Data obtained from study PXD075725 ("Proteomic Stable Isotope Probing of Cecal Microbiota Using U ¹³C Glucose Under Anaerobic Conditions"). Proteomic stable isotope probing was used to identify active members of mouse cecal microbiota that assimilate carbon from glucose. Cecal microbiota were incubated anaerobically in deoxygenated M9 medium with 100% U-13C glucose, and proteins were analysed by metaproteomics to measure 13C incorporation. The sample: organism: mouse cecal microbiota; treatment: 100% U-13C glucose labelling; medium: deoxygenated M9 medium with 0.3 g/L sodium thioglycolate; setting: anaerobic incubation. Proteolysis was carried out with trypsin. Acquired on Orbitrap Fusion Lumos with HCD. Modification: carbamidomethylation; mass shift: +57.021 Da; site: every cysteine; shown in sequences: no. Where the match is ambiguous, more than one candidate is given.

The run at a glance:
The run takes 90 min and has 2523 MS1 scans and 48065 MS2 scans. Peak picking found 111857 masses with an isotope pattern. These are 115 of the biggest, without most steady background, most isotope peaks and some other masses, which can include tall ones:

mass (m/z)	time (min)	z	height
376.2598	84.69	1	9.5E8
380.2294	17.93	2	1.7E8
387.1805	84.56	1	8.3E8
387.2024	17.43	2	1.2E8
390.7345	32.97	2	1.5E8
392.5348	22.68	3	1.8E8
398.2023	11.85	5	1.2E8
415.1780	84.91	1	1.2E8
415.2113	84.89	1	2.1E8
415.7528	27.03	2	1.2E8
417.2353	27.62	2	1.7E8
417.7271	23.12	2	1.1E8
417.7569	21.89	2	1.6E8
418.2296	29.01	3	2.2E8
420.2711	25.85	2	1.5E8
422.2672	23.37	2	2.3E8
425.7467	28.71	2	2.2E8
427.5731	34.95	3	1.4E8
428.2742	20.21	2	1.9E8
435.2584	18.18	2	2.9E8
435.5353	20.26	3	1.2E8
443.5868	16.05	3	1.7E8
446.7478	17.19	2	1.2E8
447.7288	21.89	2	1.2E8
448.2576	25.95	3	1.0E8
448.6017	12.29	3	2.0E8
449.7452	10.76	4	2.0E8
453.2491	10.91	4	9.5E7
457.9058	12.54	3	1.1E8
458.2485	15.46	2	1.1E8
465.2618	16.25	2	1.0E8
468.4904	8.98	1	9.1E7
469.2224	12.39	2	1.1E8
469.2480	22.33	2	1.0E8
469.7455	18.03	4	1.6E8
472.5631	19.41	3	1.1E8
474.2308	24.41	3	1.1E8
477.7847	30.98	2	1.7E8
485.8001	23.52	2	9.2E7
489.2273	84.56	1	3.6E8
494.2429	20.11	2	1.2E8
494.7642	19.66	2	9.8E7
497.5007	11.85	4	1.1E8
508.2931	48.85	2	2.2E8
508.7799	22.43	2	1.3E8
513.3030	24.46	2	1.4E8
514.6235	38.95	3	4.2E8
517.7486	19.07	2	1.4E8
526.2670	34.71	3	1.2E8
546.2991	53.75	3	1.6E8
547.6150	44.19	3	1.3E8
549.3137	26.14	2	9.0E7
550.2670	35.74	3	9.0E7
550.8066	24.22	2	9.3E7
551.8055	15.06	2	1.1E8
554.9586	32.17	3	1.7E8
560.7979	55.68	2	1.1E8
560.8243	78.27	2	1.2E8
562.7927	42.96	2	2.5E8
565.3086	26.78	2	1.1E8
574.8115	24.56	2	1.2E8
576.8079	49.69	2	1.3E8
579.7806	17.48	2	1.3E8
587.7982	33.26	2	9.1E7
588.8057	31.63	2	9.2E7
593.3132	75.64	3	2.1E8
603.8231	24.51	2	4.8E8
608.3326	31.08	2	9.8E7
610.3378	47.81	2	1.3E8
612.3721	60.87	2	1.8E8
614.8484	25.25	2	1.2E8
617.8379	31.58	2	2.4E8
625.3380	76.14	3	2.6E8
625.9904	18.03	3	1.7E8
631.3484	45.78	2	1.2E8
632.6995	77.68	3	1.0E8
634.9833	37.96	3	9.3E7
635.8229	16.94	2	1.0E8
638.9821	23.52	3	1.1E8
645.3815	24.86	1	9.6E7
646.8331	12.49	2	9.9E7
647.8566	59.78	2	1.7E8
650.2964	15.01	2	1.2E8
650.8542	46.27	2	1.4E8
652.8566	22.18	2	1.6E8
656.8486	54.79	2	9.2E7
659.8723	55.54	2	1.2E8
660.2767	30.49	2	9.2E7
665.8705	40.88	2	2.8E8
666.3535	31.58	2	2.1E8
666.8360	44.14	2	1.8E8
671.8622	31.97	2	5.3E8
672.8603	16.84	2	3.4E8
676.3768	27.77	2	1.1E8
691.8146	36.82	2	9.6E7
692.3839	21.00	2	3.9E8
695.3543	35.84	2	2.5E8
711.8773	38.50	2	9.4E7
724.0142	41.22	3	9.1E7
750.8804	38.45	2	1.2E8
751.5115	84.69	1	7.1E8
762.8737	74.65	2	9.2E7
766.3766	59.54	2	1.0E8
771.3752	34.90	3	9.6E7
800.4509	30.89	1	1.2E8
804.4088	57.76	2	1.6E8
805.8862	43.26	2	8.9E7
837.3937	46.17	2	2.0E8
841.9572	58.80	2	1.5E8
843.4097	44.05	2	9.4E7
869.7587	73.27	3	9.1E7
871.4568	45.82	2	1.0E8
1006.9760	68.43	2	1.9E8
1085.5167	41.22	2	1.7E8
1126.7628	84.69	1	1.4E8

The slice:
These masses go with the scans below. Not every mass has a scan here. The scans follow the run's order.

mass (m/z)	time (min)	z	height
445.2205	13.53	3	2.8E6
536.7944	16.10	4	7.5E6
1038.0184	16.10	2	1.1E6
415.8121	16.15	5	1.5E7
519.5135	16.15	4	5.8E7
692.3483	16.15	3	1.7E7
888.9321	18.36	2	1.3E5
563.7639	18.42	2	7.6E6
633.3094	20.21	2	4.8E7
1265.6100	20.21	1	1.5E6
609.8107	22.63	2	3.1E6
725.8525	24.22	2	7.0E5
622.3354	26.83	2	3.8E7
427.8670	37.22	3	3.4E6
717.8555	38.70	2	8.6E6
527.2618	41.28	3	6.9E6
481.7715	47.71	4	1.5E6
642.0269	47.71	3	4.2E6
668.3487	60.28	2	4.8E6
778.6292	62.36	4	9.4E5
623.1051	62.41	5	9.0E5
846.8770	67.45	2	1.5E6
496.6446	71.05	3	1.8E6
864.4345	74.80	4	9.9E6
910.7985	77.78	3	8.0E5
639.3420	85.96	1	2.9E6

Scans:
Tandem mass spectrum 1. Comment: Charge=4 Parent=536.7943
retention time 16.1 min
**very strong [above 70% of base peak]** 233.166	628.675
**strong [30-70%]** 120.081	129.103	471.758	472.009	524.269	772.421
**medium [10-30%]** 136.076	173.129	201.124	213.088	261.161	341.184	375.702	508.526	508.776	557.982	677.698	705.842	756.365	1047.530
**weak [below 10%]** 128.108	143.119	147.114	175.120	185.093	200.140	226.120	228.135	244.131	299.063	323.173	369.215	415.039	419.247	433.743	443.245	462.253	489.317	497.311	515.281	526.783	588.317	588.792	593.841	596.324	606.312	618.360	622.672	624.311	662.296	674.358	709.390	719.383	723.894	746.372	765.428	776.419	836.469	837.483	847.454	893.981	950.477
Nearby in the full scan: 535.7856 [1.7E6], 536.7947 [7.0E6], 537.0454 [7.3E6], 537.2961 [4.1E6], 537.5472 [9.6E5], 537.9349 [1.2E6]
Putative IDs:
#1 IFPDKPVTAKPAETR[+14.0157]MGSGK (0.55)
#2 IFPDKPVTAKPAE[+14.0157]TRMGSGK (0.20)
Fragment assignments under the best match:
y1+	147.114
y7++	375.702
y9+	950.477
y10+	1047.530
y10++	524.269
y11++	588.317
y13++	674.358
y14++	723.894
y15++	772.421
y15+++	515.281
y16++	836.469
y16+++	557.982
y17++	893.981
y17+++	596.324
y18+++	628.675
y18++++	471.758
y19+++	677.698
y19++++	508.526
b2+	261.161
y1-H2O+	129.103
b6-NH3++	341.184
a2+	233.166
int(VT-CO)	173.129
int(PD-CO)	185.093
int(AK)	200.140
int(VT)	201.124
int(PD)	213.088
int(DK)	244.131
int(PVTA)	369.215
int(PVTAK)	497.311
immonium F	120.081
y18++++ isotope	472.009
y19++++ isotope	508.776

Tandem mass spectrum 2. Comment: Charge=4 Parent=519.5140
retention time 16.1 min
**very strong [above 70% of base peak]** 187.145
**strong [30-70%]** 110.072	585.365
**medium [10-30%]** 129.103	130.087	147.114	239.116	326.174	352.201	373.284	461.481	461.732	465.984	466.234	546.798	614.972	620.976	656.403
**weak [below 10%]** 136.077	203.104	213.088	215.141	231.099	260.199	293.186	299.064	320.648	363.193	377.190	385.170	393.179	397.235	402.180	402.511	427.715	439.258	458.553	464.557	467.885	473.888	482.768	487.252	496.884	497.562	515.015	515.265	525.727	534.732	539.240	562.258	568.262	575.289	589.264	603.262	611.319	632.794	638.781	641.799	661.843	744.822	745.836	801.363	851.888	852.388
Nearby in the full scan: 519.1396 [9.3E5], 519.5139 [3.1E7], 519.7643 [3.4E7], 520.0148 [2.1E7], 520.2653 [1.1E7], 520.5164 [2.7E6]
Putative IDs:
#1 TIHTYHTEGAGGGHAPDLLK (0.99)
Fragment assignments:
y1+	147.114
y2+	260.199
y3+	373.284
y3++	187.145
y5+	585.365
y5++	293.186
y6+	656.403
y7++	397.235
y10++	482.768
y12++	546.798
y13++	611.319
y14++	661.843
y15+++	487.252
y17+++	575.289
y18+++	620.976
y18++++	465.984
b2+	215.141
b3+	352.201
b6++	377.190
b7++	427.715
b13++	641.799
b14+++	473.888
b15+++	497.562
b17++	851.888
b17+++	568.262
y1-H2O+	129.103
y1-NH3+	130.087
b13-H2O++	632.794
precursor-H2O++++	515.015
precursor-NH3++++	515.265
int(TE-CO)	203.104
int(PD)	213.088
int(TE)	231.099
int(HT)	239.116
int(PDL)	326.174
int(HTY)	402.180
int(PDLL)	439.258
int(HTYH)	539.240
immonium H	110.072
immonium Y	136.077
y18++++ isotope	466.234
b17++ isotope	852.388

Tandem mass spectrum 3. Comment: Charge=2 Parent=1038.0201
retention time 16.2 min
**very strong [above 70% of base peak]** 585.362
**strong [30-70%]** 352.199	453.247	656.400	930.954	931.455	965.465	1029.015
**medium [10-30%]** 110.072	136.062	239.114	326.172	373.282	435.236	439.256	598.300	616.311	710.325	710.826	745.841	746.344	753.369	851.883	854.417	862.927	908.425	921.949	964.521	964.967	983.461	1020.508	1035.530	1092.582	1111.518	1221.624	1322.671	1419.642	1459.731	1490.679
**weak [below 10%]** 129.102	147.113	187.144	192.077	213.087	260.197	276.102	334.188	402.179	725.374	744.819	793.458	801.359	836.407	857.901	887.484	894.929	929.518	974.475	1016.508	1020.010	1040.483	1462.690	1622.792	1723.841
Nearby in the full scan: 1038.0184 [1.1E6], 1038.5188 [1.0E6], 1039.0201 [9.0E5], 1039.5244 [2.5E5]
Same neutral mass as scan 2, in a different charge state and at about the same time. Shared peaks include that scan's b3+, b17++, y1+, y2+, y3+, y5+ and y6+.
Putative IDs:
#1 TIHTYHTEGAGGGHAPDLLK (0.99)
Fragment assignments:
y1+	147.113
y2+	260.197
y3+	373.282
y5+	585.362
y6+	656.400
y7+	793.458
y10+	964.521
y12+	1092.582
y13+	1221.624
y14+	1322.671
y15+	1459.731
y16+	1622.792
y17+	1723.841
y18++	930.954
b3+	352.199
b4+	453.247
b5+	616.311
b6+	753.369
b7+	854.417
b8+	983.461
b9+	1040.483
b10+	1111.518
b14+	1419.642
b14++	710.325
b15+	1490.679
b15++	745.841
b17++	851.883
b18++	908.425
b19++	964.967
y1-H2O+	129.102
y18-H2O++	921.949
b3-H2O+	334.188
b4-H2O+	435.236
b5-H2O+	598.300
b7-H2O+	836.407
a2+	187.144
a6+	725.374
a15+	1462.690
precursor-H2O++	1029.015
int(PD)	213.087
int(HT)	239.114
int(PDL)	326.172
int(HTY)	402.179
int(PDLL)	439.256
immonium H	110.072
b14++ isotope	710.826
b15++ isotope	746.344
y18++ isotope	931.455
b19++ isotope	965.465

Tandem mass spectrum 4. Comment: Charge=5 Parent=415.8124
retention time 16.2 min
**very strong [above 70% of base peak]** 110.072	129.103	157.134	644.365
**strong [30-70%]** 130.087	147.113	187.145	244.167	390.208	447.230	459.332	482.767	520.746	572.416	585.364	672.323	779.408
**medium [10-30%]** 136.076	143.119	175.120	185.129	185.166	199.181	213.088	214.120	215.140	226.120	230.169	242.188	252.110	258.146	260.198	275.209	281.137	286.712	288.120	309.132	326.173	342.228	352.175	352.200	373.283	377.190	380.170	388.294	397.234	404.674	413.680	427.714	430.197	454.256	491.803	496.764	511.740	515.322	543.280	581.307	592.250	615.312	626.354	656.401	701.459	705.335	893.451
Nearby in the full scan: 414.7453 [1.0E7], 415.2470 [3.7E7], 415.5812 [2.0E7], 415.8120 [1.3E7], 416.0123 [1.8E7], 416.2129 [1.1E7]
The same neutral mass as scan 3, at another charge and at about the same time. The peaks in common include that scan's b3+, y1+, y2+, y3+, y5+ and y6+.
Putative IDs:
#1 TIHTYHTEGAGGGHAPDLLK (0.99)
Fragment assignments:
y1+	147.113
y2+	260.198
y3+	373.283
y3++	187.145
y5+	585.364
y6+	656.401
y7++	397.234
y9++	454.256
y10++	482.767
b2+	215.140
b3+	352.200
b6++	377.190
b7++	427.714
b9++	520.746
y1-H2O+	129.103
y1-NH3+	130.087
y2-H2O+	242.188
b9-H2O++	511.740
int(GGH)	252.110
int(TEG)	288.120
int(GGGH)	309.132
int(PDL)	326.173
immonium H	110.072
immonium Y	136.076

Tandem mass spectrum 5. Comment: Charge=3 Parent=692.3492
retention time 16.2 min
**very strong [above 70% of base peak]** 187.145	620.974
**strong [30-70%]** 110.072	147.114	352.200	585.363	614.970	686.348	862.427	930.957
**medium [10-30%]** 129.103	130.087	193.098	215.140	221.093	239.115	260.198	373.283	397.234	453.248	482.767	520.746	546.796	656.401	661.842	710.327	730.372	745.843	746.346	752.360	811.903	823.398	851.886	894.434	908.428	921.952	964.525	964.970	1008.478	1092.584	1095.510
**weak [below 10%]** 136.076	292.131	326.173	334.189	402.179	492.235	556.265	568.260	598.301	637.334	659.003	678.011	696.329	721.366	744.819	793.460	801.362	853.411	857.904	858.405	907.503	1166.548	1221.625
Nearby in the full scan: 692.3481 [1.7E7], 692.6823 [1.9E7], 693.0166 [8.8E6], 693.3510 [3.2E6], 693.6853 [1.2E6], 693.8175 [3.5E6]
Same neutral mass as scan 3, at another charge and at about the same time. Recurring here: that scan's y3+, y5+, y6+, y7+, y10+, y12+, y13+ and y18++.
Putative IDs:
#1 TIHTYHTEGAGGGHAPDLLK (0.99)
Fragment assignments:
y1+	147.114
y2+	260.198
y3+	373.283
y3++	187.145
y5+	585.363
y6+	656.401
y7+	793.460
y7++	397.234
y9+	907.503
y10+	964.525
y10++	482.767
y12+	1092.584
y12++	546.796
y13+	1221.625
y14++	661.842
y15++	730.372
y16++	811.903
y17++	862.427
y18++	930.957
y18+++	620.974
b2+	215.140
b3+	352.200
b4+	453.248
b8++	492.235
b9++	520.746
b10++	556.265
b14++	710.327
b15++	745.843
b17++	851.886
b18++	908.428
b19++	964.970
y1-H2O+	129.103
y1-NH3+	130.087
y15-H2O++	721.366
y18-H2O++	921.952
b3-H2O+	334.189
b5-H2O+	598.301
precursor-H2O+++	686.348
int(HT)	239.115
int(PDL)	326.173
int(HTY)	402.179
immonium H	110.072
immonium Y	136.076
b15++ isotope	746.346

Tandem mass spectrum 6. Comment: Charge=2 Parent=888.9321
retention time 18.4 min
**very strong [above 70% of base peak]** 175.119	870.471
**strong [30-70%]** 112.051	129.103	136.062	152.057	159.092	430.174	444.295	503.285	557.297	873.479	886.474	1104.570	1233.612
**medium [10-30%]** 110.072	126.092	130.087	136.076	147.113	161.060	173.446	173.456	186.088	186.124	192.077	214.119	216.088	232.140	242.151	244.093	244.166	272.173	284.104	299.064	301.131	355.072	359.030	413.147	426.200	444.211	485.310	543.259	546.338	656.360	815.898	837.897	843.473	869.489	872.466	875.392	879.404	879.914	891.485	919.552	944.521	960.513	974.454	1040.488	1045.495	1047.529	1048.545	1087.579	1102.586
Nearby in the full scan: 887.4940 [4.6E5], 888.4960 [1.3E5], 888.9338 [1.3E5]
Putative IDs:
#1 WNELEGSSPETTAARK at M+1 (0.99)
Fragment assignments:
y1+	147.113
y5+	546.338
y8+	873.479
y9+	960.513
y11+	1104.570
y12+	1233.612
b2+	301.131
b3+	430.174
b4+	543.259
y1-H2O+	129.103
y1-NH3+	130.087
b2-NH3+	284.104
b3-NH3+	413.147
precursor-NH3++	879.914
immonium W	159.092

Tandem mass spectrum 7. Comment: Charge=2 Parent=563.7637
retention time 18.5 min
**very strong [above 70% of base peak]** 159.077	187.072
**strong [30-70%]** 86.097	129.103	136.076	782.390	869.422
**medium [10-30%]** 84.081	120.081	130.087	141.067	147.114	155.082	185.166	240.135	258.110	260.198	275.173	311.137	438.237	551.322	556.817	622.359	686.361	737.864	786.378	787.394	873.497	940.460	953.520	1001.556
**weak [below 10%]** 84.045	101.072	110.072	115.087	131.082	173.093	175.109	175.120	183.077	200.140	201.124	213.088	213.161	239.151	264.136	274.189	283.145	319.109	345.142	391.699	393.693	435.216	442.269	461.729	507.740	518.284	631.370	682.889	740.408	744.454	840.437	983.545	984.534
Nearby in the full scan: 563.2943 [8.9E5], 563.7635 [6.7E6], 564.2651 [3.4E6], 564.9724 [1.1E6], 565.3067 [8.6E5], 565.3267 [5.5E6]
Putative IDs:
#1 DAASCALYGAK (0.99)
Fragment assignments:
y1+	147.114
y3+	275.173
y4+	438.237
y5+	551.322
y6+	622.359
y7+	782.390
y7++	391.699
y8+	869.422
y8++	435.216
y9+	940.460
b2+	187.072
b3+	258.110
b4+	345.142
y1-H2O+	129.103
y1-NH3+	130.087
y2-H2O+	200.140
y2-NH3+	201.124
y9-H2O++	461.729
a2+	159.077
int(ASC)	319.109
immonium K-NH3	84.081
immonium L/I	86.097
immonium Y	136.076

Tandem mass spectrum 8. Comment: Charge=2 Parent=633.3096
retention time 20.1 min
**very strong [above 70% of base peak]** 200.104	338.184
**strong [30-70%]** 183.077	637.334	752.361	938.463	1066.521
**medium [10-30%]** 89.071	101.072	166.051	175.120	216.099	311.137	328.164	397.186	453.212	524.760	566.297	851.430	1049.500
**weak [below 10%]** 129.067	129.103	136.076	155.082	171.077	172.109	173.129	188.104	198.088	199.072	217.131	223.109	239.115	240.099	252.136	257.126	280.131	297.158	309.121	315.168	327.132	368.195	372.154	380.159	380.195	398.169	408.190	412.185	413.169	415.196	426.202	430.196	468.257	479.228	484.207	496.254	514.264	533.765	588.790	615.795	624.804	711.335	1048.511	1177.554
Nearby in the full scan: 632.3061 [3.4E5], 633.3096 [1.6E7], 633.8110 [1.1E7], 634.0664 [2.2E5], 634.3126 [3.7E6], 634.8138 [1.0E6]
Putative IDs:
#1 AQQSVDAIDYR (0.99)
Fragment assignments:
y1+	175.120
y2+	338.184
y3+	453.212
y4+	566.297
y5+	637.334
y6+	752.361
y7+	851.430
y8+	938.463
y9+	1066.521
y9++	533.765
b2+	200.104
b3+	328.164
b4+	415.196
b5+	514.264
y9-H2O+	1048.511
y9-NH3+	1049.500
y9-H2O++	524.760
y10-NH3+	1177.554
y10-H2O++	588.790
b2-NH3+	183.077
b3-NH3+	311.137
b4-H2O+	397.186
b4-NH3+	398.169
b5-H2O+	496.254
a2+	172.109
precursor-NH3++	624.804
int(QS-CO)	188.104
int(QS-H2O)	198.088
int(QS)	216.099
int(QQ)	257.126
int(QSV-H2O)	297.158
int(QSV)	315.168
int(QSVD)	430.196
immonium Q	101.072
immonium Y	136.076

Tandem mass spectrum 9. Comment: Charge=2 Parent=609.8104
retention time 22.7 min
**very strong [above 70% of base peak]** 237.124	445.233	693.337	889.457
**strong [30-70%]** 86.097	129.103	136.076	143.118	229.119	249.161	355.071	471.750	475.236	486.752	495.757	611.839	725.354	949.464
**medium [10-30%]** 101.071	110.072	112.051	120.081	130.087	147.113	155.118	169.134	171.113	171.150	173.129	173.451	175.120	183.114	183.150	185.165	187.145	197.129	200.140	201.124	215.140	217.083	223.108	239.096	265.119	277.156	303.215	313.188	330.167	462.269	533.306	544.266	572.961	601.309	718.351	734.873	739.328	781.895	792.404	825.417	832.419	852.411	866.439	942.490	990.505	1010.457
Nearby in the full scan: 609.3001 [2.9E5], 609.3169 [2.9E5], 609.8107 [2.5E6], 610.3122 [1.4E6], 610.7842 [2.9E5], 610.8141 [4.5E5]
Putative IDs:
#1 LDTPVCATSVR (0.99)
Fragment assignments:
y1+	175.120
y4+	462.269
y5+	533.306
y6+	693.337
y7+	792.404
y8+	889.457
y8++	445.233
y9+	990.505
y9++	495.757
b2+	229.119
b3+	330.167
y9-H2O++	486.752
y10-H2O++	544.266
a2+	201.124
immonium L/I	86.097

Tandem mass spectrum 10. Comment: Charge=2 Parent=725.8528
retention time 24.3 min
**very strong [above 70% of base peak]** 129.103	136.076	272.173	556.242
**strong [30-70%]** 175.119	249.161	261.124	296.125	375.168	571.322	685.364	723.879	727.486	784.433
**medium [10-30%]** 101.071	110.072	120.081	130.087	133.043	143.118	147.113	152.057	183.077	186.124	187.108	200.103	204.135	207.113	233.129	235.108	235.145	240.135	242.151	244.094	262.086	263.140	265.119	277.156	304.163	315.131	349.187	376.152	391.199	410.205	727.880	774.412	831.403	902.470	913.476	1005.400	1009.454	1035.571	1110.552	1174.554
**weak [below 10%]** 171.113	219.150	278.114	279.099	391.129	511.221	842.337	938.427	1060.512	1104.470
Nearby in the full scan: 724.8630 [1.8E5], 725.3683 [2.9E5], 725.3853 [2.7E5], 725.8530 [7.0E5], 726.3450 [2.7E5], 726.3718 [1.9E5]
Putative IDs:
#1 YINM[+15.9949]EVNPGIER (0.99)
Fragment assignments:
y1+	175.119
y2+	304.163
y5+	571.322
y6+	685.364
y7+	784.433
y8+	913.476
y9+	1060.512
y10+	1174.554
b2+	277.156
b3+	391.199
y10-CH4SO+	1110.552
a2+	249.161
int(INM[+15.9949])	375.168
int(M[+15.9949]EV)	376.152
int(NM[+15.9949]E)	391.129
immonium Y	136.076

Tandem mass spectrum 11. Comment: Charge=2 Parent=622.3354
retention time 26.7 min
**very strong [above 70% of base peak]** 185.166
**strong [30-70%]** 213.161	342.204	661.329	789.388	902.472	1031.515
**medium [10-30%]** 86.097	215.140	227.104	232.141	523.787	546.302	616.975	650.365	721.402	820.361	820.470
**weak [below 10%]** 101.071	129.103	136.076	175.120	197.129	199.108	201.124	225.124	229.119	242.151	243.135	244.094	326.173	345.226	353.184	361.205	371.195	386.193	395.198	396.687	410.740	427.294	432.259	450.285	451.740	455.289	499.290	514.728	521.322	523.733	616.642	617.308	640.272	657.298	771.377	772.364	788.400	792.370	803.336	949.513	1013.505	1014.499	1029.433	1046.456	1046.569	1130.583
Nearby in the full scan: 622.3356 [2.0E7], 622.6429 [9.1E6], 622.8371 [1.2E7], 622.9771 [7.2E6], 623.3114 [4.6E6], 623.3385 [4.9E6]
Putative IDs:
#1 LVEIQDNSIGR (0.99)
Fragment assignments:
y1+	175.120
y2+	232.141
y3+	345.226
y4+	432.259
y5+	546.302
y6+	661.329
y7+	789.388
y7++	395.198
y8+	902.472
y8++	451.740
y9+	1031.515
y10+	1130.583
b2+	213.161
b3+	342.204
b4+	455.289
y7-H2O+	771.377
y7-NH3+	772.364
y7-H2O++	386.193
y9-H2O+	1013.505
y9-NH3+	1014.499
a2+	185.166
a4+	427.294
int(SI)	201.124
int(EI-CO)	215.140
int(EI-H2O)	225.124
int(VE)	229.119
int(IQ)	242.151
int(EI)	243.135
int(QD)	244.094
int(EIQ-H2O)	353.184
int(EIQ)	371.195
immonium L/I	86.097
immonium Q	101.071
Probably co-isolated: QADREGYPEVAEAFKR, charge 3, m/z 622.64; its peaks: y3+ 450.285, y4+ 521.322, y5+ 650.365, b6+ 657.298, y6+ 721.402, b7+ 820.361, y7+ 820.470, y8+ 949.513, b9+ 1046.456, y9+ 1046.569

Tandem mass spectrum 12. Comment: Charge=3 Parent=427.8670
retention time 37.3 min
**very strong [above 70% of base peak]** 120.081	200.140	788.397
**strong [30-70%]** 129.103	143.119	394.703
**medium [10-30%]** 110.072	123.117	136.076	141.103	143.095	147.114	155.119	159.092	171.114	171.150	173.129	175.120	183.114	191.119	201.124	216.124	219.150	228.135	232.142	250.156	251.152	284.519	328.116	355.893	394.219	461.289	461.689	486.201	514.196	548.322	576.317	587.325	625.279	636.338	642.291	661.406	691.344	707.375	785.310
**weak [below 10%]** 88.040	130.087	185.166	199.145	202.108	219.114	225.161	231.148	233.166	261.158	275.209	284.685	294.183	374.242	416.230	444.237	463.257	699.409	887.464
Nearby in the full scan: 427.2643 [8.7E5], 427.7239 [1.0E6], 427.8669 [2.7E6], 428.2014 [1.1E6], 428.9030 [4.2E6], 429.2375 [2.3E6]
Putative IDs:
#1 VFLHCFMDGR (0.99)
Fragment assignments:
y1+	175.120
y2+	232.142
y5+	625.279
y6+	785.310
y7++	461.689
a2+	219.150
immonium D	88.040
immonium H	110.072
immonium F	120.081

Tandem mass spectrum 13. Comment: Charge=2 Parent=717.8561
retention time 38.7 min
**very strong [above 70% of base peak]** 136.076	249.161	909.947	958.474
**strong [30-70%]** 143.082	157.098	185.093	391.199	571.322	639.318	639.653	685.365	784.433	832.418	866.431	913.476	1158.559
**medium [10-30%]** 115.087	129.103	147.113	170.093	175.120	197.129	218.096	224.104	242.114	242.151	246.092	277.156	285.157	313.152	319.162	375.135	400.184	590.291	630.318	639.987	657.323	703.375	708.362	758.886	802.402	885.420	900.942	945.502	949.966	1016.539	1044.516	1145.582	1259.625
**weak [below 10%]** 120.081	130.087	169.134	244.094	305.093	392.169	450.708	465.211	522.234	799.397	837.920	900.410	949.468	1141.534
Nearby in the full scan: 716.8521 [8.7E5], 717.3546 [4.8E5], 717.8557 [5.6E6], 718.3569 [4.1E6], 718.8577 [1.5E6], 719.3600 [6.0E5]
Against scan 10, this peptide measures about 15.99 Da lighter. The peaks in common include scan 10's b2+, b3+, y1+, y5+, y6+, y7+ and y8+. Shifted by that mass: that scan's y9+ to 1044.516, y10+ to 1158.559.
Putative IDs:
#1 YINMEVNPGIER (0.99)
Fragment assignments:
y1+	175.120
y5+	571.322
y6+	685.365
y7+	784.433
y8+	913.476
y9+	1044.516
y10+	1158.559
b2+	277.156
b3+	391.199
b4+	522.234
y10-NH3+	1141.534
a2+	249.161
int(NME)	375.135
immonium Y	136.076

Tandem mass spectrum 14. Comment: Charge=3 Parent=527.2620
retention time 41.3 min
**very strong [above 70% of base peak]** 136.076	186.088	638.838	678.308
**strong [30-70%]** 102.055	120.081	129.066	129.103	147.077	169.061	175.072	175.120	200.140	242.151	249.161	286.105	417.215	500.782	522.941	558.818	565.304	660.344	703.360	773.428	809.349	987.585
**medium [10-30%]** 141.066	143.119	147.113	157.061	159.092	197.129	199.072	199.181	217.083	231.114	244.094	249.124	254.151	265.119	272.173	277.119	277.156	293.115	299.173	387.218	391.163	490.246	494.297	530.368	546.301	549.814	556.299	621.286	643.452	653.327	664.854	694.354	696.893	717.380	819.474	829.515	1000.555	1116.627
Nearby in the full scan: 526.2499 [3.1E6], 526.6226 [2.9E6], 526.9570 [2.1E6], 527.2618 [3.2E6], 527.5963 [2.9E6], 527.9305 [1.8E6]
Putative IDs: unidentified

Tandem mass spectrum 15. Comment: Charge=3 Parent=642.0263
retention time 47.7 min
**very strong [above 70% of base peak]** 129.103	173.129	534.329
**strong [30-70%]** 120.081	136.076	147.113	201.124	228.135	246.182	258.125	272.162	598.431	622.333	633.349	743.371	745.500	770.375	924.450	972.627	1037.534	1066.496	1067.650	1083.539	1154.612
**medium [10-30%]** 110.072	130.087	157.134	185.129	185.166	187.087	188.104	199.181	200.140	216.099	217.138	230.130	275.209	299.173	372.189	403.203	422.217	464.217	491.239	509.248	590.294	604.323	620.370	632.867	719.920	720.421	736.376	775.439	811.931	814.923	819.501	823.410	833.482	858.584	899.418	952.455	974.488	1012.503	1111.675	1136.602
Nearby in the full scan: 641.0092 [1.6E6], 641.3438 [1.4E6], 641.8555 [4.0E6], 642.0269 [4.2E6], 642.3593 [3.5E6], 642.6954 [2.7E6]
Putative IDs:
#1 HGNLSINSENIFPIIKK (0.99)
Fragment assignments:
y1+	147.113
y2+	275.209
y5+	598.431
y6+	745.500
y7+	858.584
y8+	972.627
b4+	422.217
b5+	509.248
b6+	622.333
b7+	736.376
b8+	823.410
b9+	952.455
b10+	1066.496
b11++	590.294
y1-H2O+	129.103
y1-NH3+	130.087
b5-H2O+	491.239
b6-H2O+	604.323
b8-H2O++	403.203
int(GNLS)	372.189
immonium H	110.072
immonium F	120.081
Probably co-isolated: KGYDIEFALVK, charge 2, m/z 641.86; its peaks: y2+ 246.182, b4+ 464.217, y7+ 819.501, b8+ 924.450, b9+ 1037.534, b10+ 1136.602, y10+ 1154.612

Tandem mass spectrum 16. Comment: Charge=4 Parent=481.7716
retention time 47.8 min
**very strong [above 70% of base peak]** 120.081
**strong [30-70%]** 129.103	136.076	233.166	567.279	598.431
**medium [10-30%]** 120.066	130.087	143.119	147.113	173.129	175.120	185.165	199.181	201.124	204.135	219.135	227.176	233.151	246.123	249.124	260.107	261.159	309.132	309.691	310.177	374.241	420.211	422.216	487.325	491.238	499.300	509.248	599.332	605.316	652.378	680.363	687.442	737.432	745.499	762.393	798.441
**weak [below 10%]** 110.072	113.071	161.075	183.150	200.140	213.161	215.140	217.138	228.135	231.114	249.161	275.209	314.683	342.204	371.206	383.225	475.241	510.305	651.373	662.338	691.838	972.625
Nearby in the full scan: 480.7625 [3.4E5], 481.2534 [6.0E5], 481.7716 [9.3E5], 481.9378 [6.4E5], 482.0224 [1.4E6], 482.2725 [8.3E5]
Same neutral mass as scan 15, in a different charge state and at about the same time. Shared peaks include scan 15's b4+, b5+, y1+, y2+, y5+, y6+ and y8+.
Putative IDs:
#1 HGNLSINSENIFPIIKK (0.99)
Fragment assignments:
y1+	147.113
y2+	275.209
y5+	598.431
y6+	745.499
y8+	972.625
b3+	309.132
b4+	422.216
b5+	509.248
y1-H2O+	129.103
y1-NH3+	130.087
b5-H2O+	491.238
b5-H2O++	246.123
immonium H	110.072
immonium F	120.081

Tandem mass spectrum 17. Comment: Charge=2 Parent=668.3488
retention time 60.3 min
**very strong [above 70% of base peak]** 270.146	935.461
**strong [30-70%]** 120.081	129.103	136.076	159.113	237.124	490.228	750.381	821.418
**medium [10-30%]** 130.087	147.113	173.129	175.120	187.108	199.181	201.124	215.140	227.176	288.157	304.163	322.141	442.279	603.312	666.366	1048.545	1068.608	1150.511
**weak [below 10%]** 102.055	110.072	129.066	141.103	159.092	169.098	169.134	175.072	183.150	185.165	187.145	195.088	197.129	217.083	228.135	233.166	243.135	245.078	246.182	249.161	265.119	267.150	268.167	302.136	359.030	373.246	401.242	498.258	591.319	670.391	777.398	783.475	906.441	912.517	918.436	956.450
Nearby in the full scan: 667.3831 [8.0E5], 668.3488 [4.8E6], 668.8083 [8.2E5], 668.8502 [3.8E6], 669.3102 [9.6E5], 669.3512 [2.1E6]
Putative IDs:
#1 SSLINAFIGEER (0.99)
Fragment assignments:
y1+	175.120
y2+	304.163
y4+	490.228
y5+	603.312
y6+	750.381
y7+	821.418
y8+	935.461
y9+	1048.545
b2+	175.072
b3+	288.157
b4+	401.242
y8-NH3+	918.436
b3-H2O+	270.146
b5-NH3+	498.258
a4+	373.246
int(SL-CO)	173.129
int(LI-CO)	199.181
int(SL)	201.124
int(LI)	227.176
int(IN)	228.135
immonium E	102.055
immonium F	120.081
Probably co-isolated: TYGVELLDGPLR, charge 2, m/z 666.86; its peaks: b2+ 265.119, b3+ 322.141, y4+ 442.279, y6+ 670.391, y7+ 783.475, y8+ 912.517, y10+ 1068.608

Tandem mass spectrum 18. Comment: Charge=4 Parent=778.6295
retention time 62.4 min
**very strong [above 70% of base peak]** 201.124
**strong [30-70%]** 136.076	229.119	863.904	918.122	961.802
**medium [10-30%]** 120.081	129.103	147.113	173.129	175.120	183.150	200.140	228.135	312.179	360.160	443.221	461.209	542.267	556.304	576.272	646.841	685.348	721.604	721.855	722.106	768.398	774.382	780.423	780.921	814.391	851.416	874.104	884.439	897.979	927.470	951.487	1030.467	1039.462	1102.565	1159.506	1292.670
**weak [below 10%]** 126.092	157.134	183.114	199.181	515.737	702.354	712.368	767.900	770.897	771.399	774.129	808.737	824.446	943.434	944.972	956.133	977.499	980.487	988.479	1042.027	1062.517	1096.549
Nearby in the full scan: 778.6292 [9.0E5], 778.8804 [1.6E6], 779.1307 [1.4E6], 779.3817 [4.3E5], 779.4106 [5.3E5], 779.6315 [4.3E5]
Putative IDs:
#1 DLMTVESDRKPIPIEEVESEEELMHR (0.99)
Fragment assignments:
y1+	175.120
y2+	312.179
y3+	443.221
y4+	556.304
y5+	685.348
y6+	814.391
y7+	943.434
y8+	1030.467
y8++	515.737
y9+	1159.506
y14++	863.904
y14+++	576.272
y21+++	851.416
y22+++	884.439
y23+++	918.122
y24+++	961.802
y24++++	721.604
b2+	229.119
b3+	360.160
b4+	461.209
b16++	927.470
y18-NH3++	1102.565
b5-H2O+	542.267
a2+	201.124
precursor-H2O++++	774.129
precursor-NH3++++	774.382
y24++++ isotope	721.855
y24++++ 2nd isotope	722.106

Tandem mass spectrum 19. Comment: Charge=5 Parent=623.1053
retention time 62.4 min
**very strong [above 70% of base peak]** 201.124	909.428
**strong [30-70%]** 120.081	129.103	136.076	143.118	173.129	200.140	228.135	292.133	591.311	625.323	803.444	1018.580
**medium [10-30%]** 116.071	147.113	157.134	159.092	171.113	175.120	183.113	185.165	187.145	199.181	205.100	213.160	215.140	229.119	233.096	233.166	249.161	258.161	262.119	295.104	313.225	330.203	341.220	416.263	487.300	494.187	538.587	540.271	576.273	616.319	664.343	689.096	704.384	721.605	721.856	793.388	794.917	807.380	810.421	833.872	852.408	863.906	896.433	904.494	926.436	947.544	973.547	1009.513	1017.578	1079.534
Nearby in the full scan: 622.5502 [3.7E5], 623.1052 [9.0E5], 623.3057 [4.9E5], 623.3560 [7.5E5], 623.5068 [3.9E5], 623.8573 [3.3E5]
The same neutral mass as scan 18, in a different charge state and at about the same time. Shared peaks include that scan's b2+, y1+, y14++ and y14+++.
Putative IDs:
#1 DLMTVESDRKPIPIEEVESEEELMHR (0.60)
Fragment assignments:
y1+	175.120
y14++	863.906
y14+++	576.273
b2+	229.119
a2+	201.124

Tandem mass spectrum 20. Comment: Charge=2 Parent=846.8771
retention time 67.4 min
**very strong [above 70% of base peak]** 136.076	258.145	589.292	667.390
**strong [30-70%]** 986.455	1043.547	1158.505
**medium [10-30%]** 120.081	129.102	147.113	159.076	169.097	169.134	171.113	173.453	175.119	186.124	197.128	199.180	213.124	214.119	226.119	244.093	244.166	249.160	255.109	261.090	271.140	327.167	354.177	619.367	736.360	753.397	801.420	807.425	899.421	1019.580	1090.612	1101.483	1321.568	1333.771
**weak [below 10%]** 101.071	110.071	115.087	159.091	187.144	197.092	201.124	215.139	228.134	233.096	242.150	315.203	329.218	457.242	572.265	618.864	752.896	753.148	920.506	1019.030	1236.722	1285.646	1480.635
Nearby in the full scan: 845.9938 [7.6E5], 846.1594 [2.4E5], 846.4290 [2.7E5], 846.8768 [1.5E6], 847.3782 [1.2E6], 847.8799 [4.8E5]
Putative IDs:
#1 VNGTYGDSYFPWMR (0.99)
Fragment assignments:
y1+	175.119
y4+	589.292
y5+	736.360
y6+	899.421
y7+	986.455
y8+	1101.483
y9+	1158.505
y10+	1321.568
b2+	214.119
b3+	271.140
y4-NH3+	572.265
b2-NH3+	197.092
b4-H2O+	354.177
a2+	186.124
immonium F	120.081
immonium Y	136.076
immonium W	159.091

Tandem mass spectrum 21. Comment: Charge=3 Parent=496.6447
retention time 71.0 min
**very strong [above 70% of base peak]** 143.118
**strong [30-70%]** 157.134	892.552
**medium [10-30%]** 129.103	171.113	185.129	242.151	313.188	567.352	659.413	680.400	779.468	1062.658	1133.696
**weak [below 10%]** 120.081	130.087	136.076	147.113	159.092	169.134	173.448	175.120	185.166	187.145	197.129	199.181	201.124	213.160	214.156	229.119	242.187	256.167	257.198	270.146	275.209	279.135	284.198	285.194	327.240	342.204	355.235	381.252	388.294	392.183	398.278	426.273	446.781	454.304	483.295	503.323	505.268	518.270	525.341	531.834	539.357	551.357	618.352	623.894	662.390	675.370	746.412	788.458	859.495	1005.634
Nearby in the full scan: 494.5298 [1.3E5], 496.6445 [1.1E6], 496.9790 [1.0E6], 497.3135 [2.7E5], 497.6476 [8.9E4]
Putative IDs:
#1 AVAIAGILVEYIKK (0.99)
Fragment assignments:
y1+	147.113
y2+	275.209
y3+	388.294
y4+	551.357
y5+	680.400
y6+	779.468
y7+	892.552
y7++	446.781
y8+	1005.634
y8++	503.323
y9+	1062.658
y9++	531.834
y10+	1133.696
y10++	567.352
y11++	623.894
y12++	659.413
b2+	171.113
b3+	242.151
b4+	355.235
b5+	426.273
b6+	483.295
y1-H2O+	129.103
y1-NH3+	130.087
y2-H2O+	257.198
y5-H2O+	662.390
a2+	143.118
a3+	214.156
a4+	327.240
a5+	398.278
int(AI-CO)	157.134
int(AI)	185.129
int(LV-CO)	185.166
int(VE-CO)	201.124
int(LV)	213.160
int(VE)	229.119
int(IK)	242.187
int(AIA)	256.167
int(VAI)	284.198
int(AIAG)	313.188
int(LVE)	342.204
int(VEY)	392.183
int(LVEY)	505.268
immonium Y	136.076

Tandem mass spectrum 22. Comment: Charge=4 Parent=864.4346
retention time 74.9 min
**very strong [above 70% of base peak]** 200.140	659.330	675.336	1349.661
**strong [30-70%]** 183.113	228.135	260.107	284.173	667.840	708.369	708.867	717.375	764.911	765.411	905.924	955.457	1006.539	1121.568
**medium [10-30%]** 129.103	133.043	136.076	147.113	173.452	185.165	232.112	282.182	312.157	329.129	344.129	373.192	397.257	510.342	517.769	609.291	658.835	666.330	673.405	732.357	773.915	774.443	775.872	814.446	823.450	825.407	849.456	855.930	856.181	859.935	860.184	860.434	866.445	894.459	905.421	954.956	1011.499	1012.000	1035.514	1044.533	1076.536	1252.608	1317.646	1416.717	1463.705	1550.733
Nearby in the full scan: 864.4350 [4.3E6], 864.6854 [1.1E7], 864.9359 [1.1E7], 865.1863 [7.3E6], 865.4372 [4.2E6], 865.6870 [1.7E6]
Putative IDs:
#1 QVTESVLAHSPNAVIVCVSNPMDTMTYLIHK (0.99)
Fragment assignments:
y1+	147.113
y2+	284.173
y3+	397.257
y4+	510.342
y5+	673.405
y8+	1006.539
y9+	1121.568
y10+	1252.608
y11+	1349.661
y11++	675.336
y12+	1463.705
y12++	732.357
y13+	1550.733
y13++	775.872
y14++	825.407
y15++	905.421
y16++	954.956
y17++	1011.499
y29+++	1076.536
b2+	228.135
b13++	667.840
b14++	717.375
b15++	773.915
b16++	823.450
y1-H2O+	129.103
y11-H2O++	666.330
b3-NH3+	312.157
b10-NH3+	1035.514
b10-H2O++	517.769
b13-NH3+	1317.646
b13-H2O++	658.835
b13-NH3++	659.330
b14-NH3+	1416.717
b14-H2O++	708.369
b14-NH3++	708.867
b15-H2O++	764.911
b16-H2O++	814.446
b17-H2O++	894.459
b20-H2O++	1044.533
a2+	200.140
precursor-H2O++++	859.935
precursor-NH3++++	860.184
int(VC-CO)	232.112
int(VC)	260.107
int(PMD)	344.129
int(IVC)	373.192
immonium C(cam)	133.043
immonium Y	136.076
b15-H2O++ isotope	765.411
precursor-NH3++++ isotope	860.434
y15++ isotope	905.924
y16++ isotope	955.457
y17++ isotope	1012.000

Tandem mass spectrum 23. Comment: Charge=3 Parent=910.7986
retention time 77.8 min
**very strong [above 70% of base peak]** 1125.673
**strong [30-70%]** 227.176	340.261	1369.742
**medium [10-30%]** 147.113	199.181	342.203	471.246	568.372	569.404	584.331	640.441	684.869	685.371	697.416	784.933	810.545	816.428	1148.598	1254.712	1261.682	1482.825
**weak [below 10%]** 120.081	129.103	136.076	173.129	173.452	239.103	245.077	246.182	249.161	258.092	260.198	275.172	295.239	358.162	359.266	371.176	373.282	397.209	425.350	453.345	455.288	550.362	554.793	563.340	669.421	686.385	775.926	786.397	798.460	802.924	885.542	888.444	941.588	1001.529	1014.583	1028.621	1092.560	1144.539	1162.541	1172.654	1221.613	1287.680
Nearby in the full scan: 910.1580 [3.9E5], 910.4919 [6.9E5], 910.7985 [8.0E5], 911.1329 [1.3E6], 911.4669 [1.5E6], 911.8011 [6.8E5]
Putative IDs:
#1 GLSTAVGDEGGFAPALDGTEDALNVIIK (0.90)
Fragment assignments:
y1+	147.113
y2+	260.198
y3+	373.282
y8+	885.542
y9+	1014.583
y11+	1172.654
y12+	1287.680
y15++	784.933
b13+	1162.541
y1-H2O+	129.103
y15-H2O++	775.926
b13-H2O+	1144.539
immonium F	120.081
Probably co-isolated: LLLLDEPSMGLAPILVK, charge 2, m/z 911.54; its peaks: b2+ 227.176, y2+ 246.182, b3+ 340.261, y3+ 359.266, b4+ 453.345, b5+ 568.372, y5+ 569.404, y6+ 640.441, b6+ 697.416, y8+ 810.545, y9+ 941.588, y10+ 1028.621, y11+ 1125.673, y12+ 1254.712, y13+ 1369.742, y14+ 1482.825

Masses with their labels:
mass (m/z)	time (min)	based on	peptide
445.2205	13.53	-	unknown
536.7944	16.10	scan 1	IFPDKPVTAKPAETR[+14.0157]MGSGK (uncertain)
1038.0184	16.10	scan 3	TIHTYHTEGAGGGHAPDLLK
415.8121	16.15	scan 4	TIHTYHTEGAGGGHAPDLLK
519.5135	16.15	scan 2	TIHTYHTEGAGGGHAPDLLK
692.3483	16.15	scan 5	TIHTYHTEGAGGGHAPDLLK
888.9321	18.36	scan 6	WNELEGSSPETTAARK at M+1
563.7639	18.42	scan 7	DAASCALYGAK
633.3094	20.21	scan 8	AQQSVDAIDYR
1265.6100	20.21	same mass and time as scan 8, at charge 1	AQQSVDAIDYR
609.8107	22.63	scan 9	LDTPVCATSVR
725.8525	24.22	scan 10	YINM[+15.9949]EVNPGIER
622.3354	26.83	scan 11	LVEIQDNSIGR
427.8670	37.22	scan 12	VFLHCFMDGR
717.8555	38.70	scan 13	YINMEVNPGIER
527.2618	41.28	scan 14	unknown
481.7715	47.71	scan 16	HGNLSINSENIFPIIKK
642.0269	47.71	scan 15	HGNLSINSENIFPIIKK
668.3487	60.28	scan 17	SSLINAFIGEER
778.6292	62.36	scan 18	DLMTVESDRKPIPIEEVESEEELMHR
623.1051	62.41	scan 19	DLMTVESDRKPIPIEEVESEEELMHR (uncertain)
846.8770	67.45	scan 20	VNGTYGDSYFPWMR
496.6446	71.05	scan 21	AVAIAGILVEYIKK
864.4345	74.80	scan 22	QVTESVLAHSPNAVIVCVSNPMDTMTYLIHK
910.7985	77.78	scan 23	GLSTAVGDEGGFAPALDGTEDALNVIIK
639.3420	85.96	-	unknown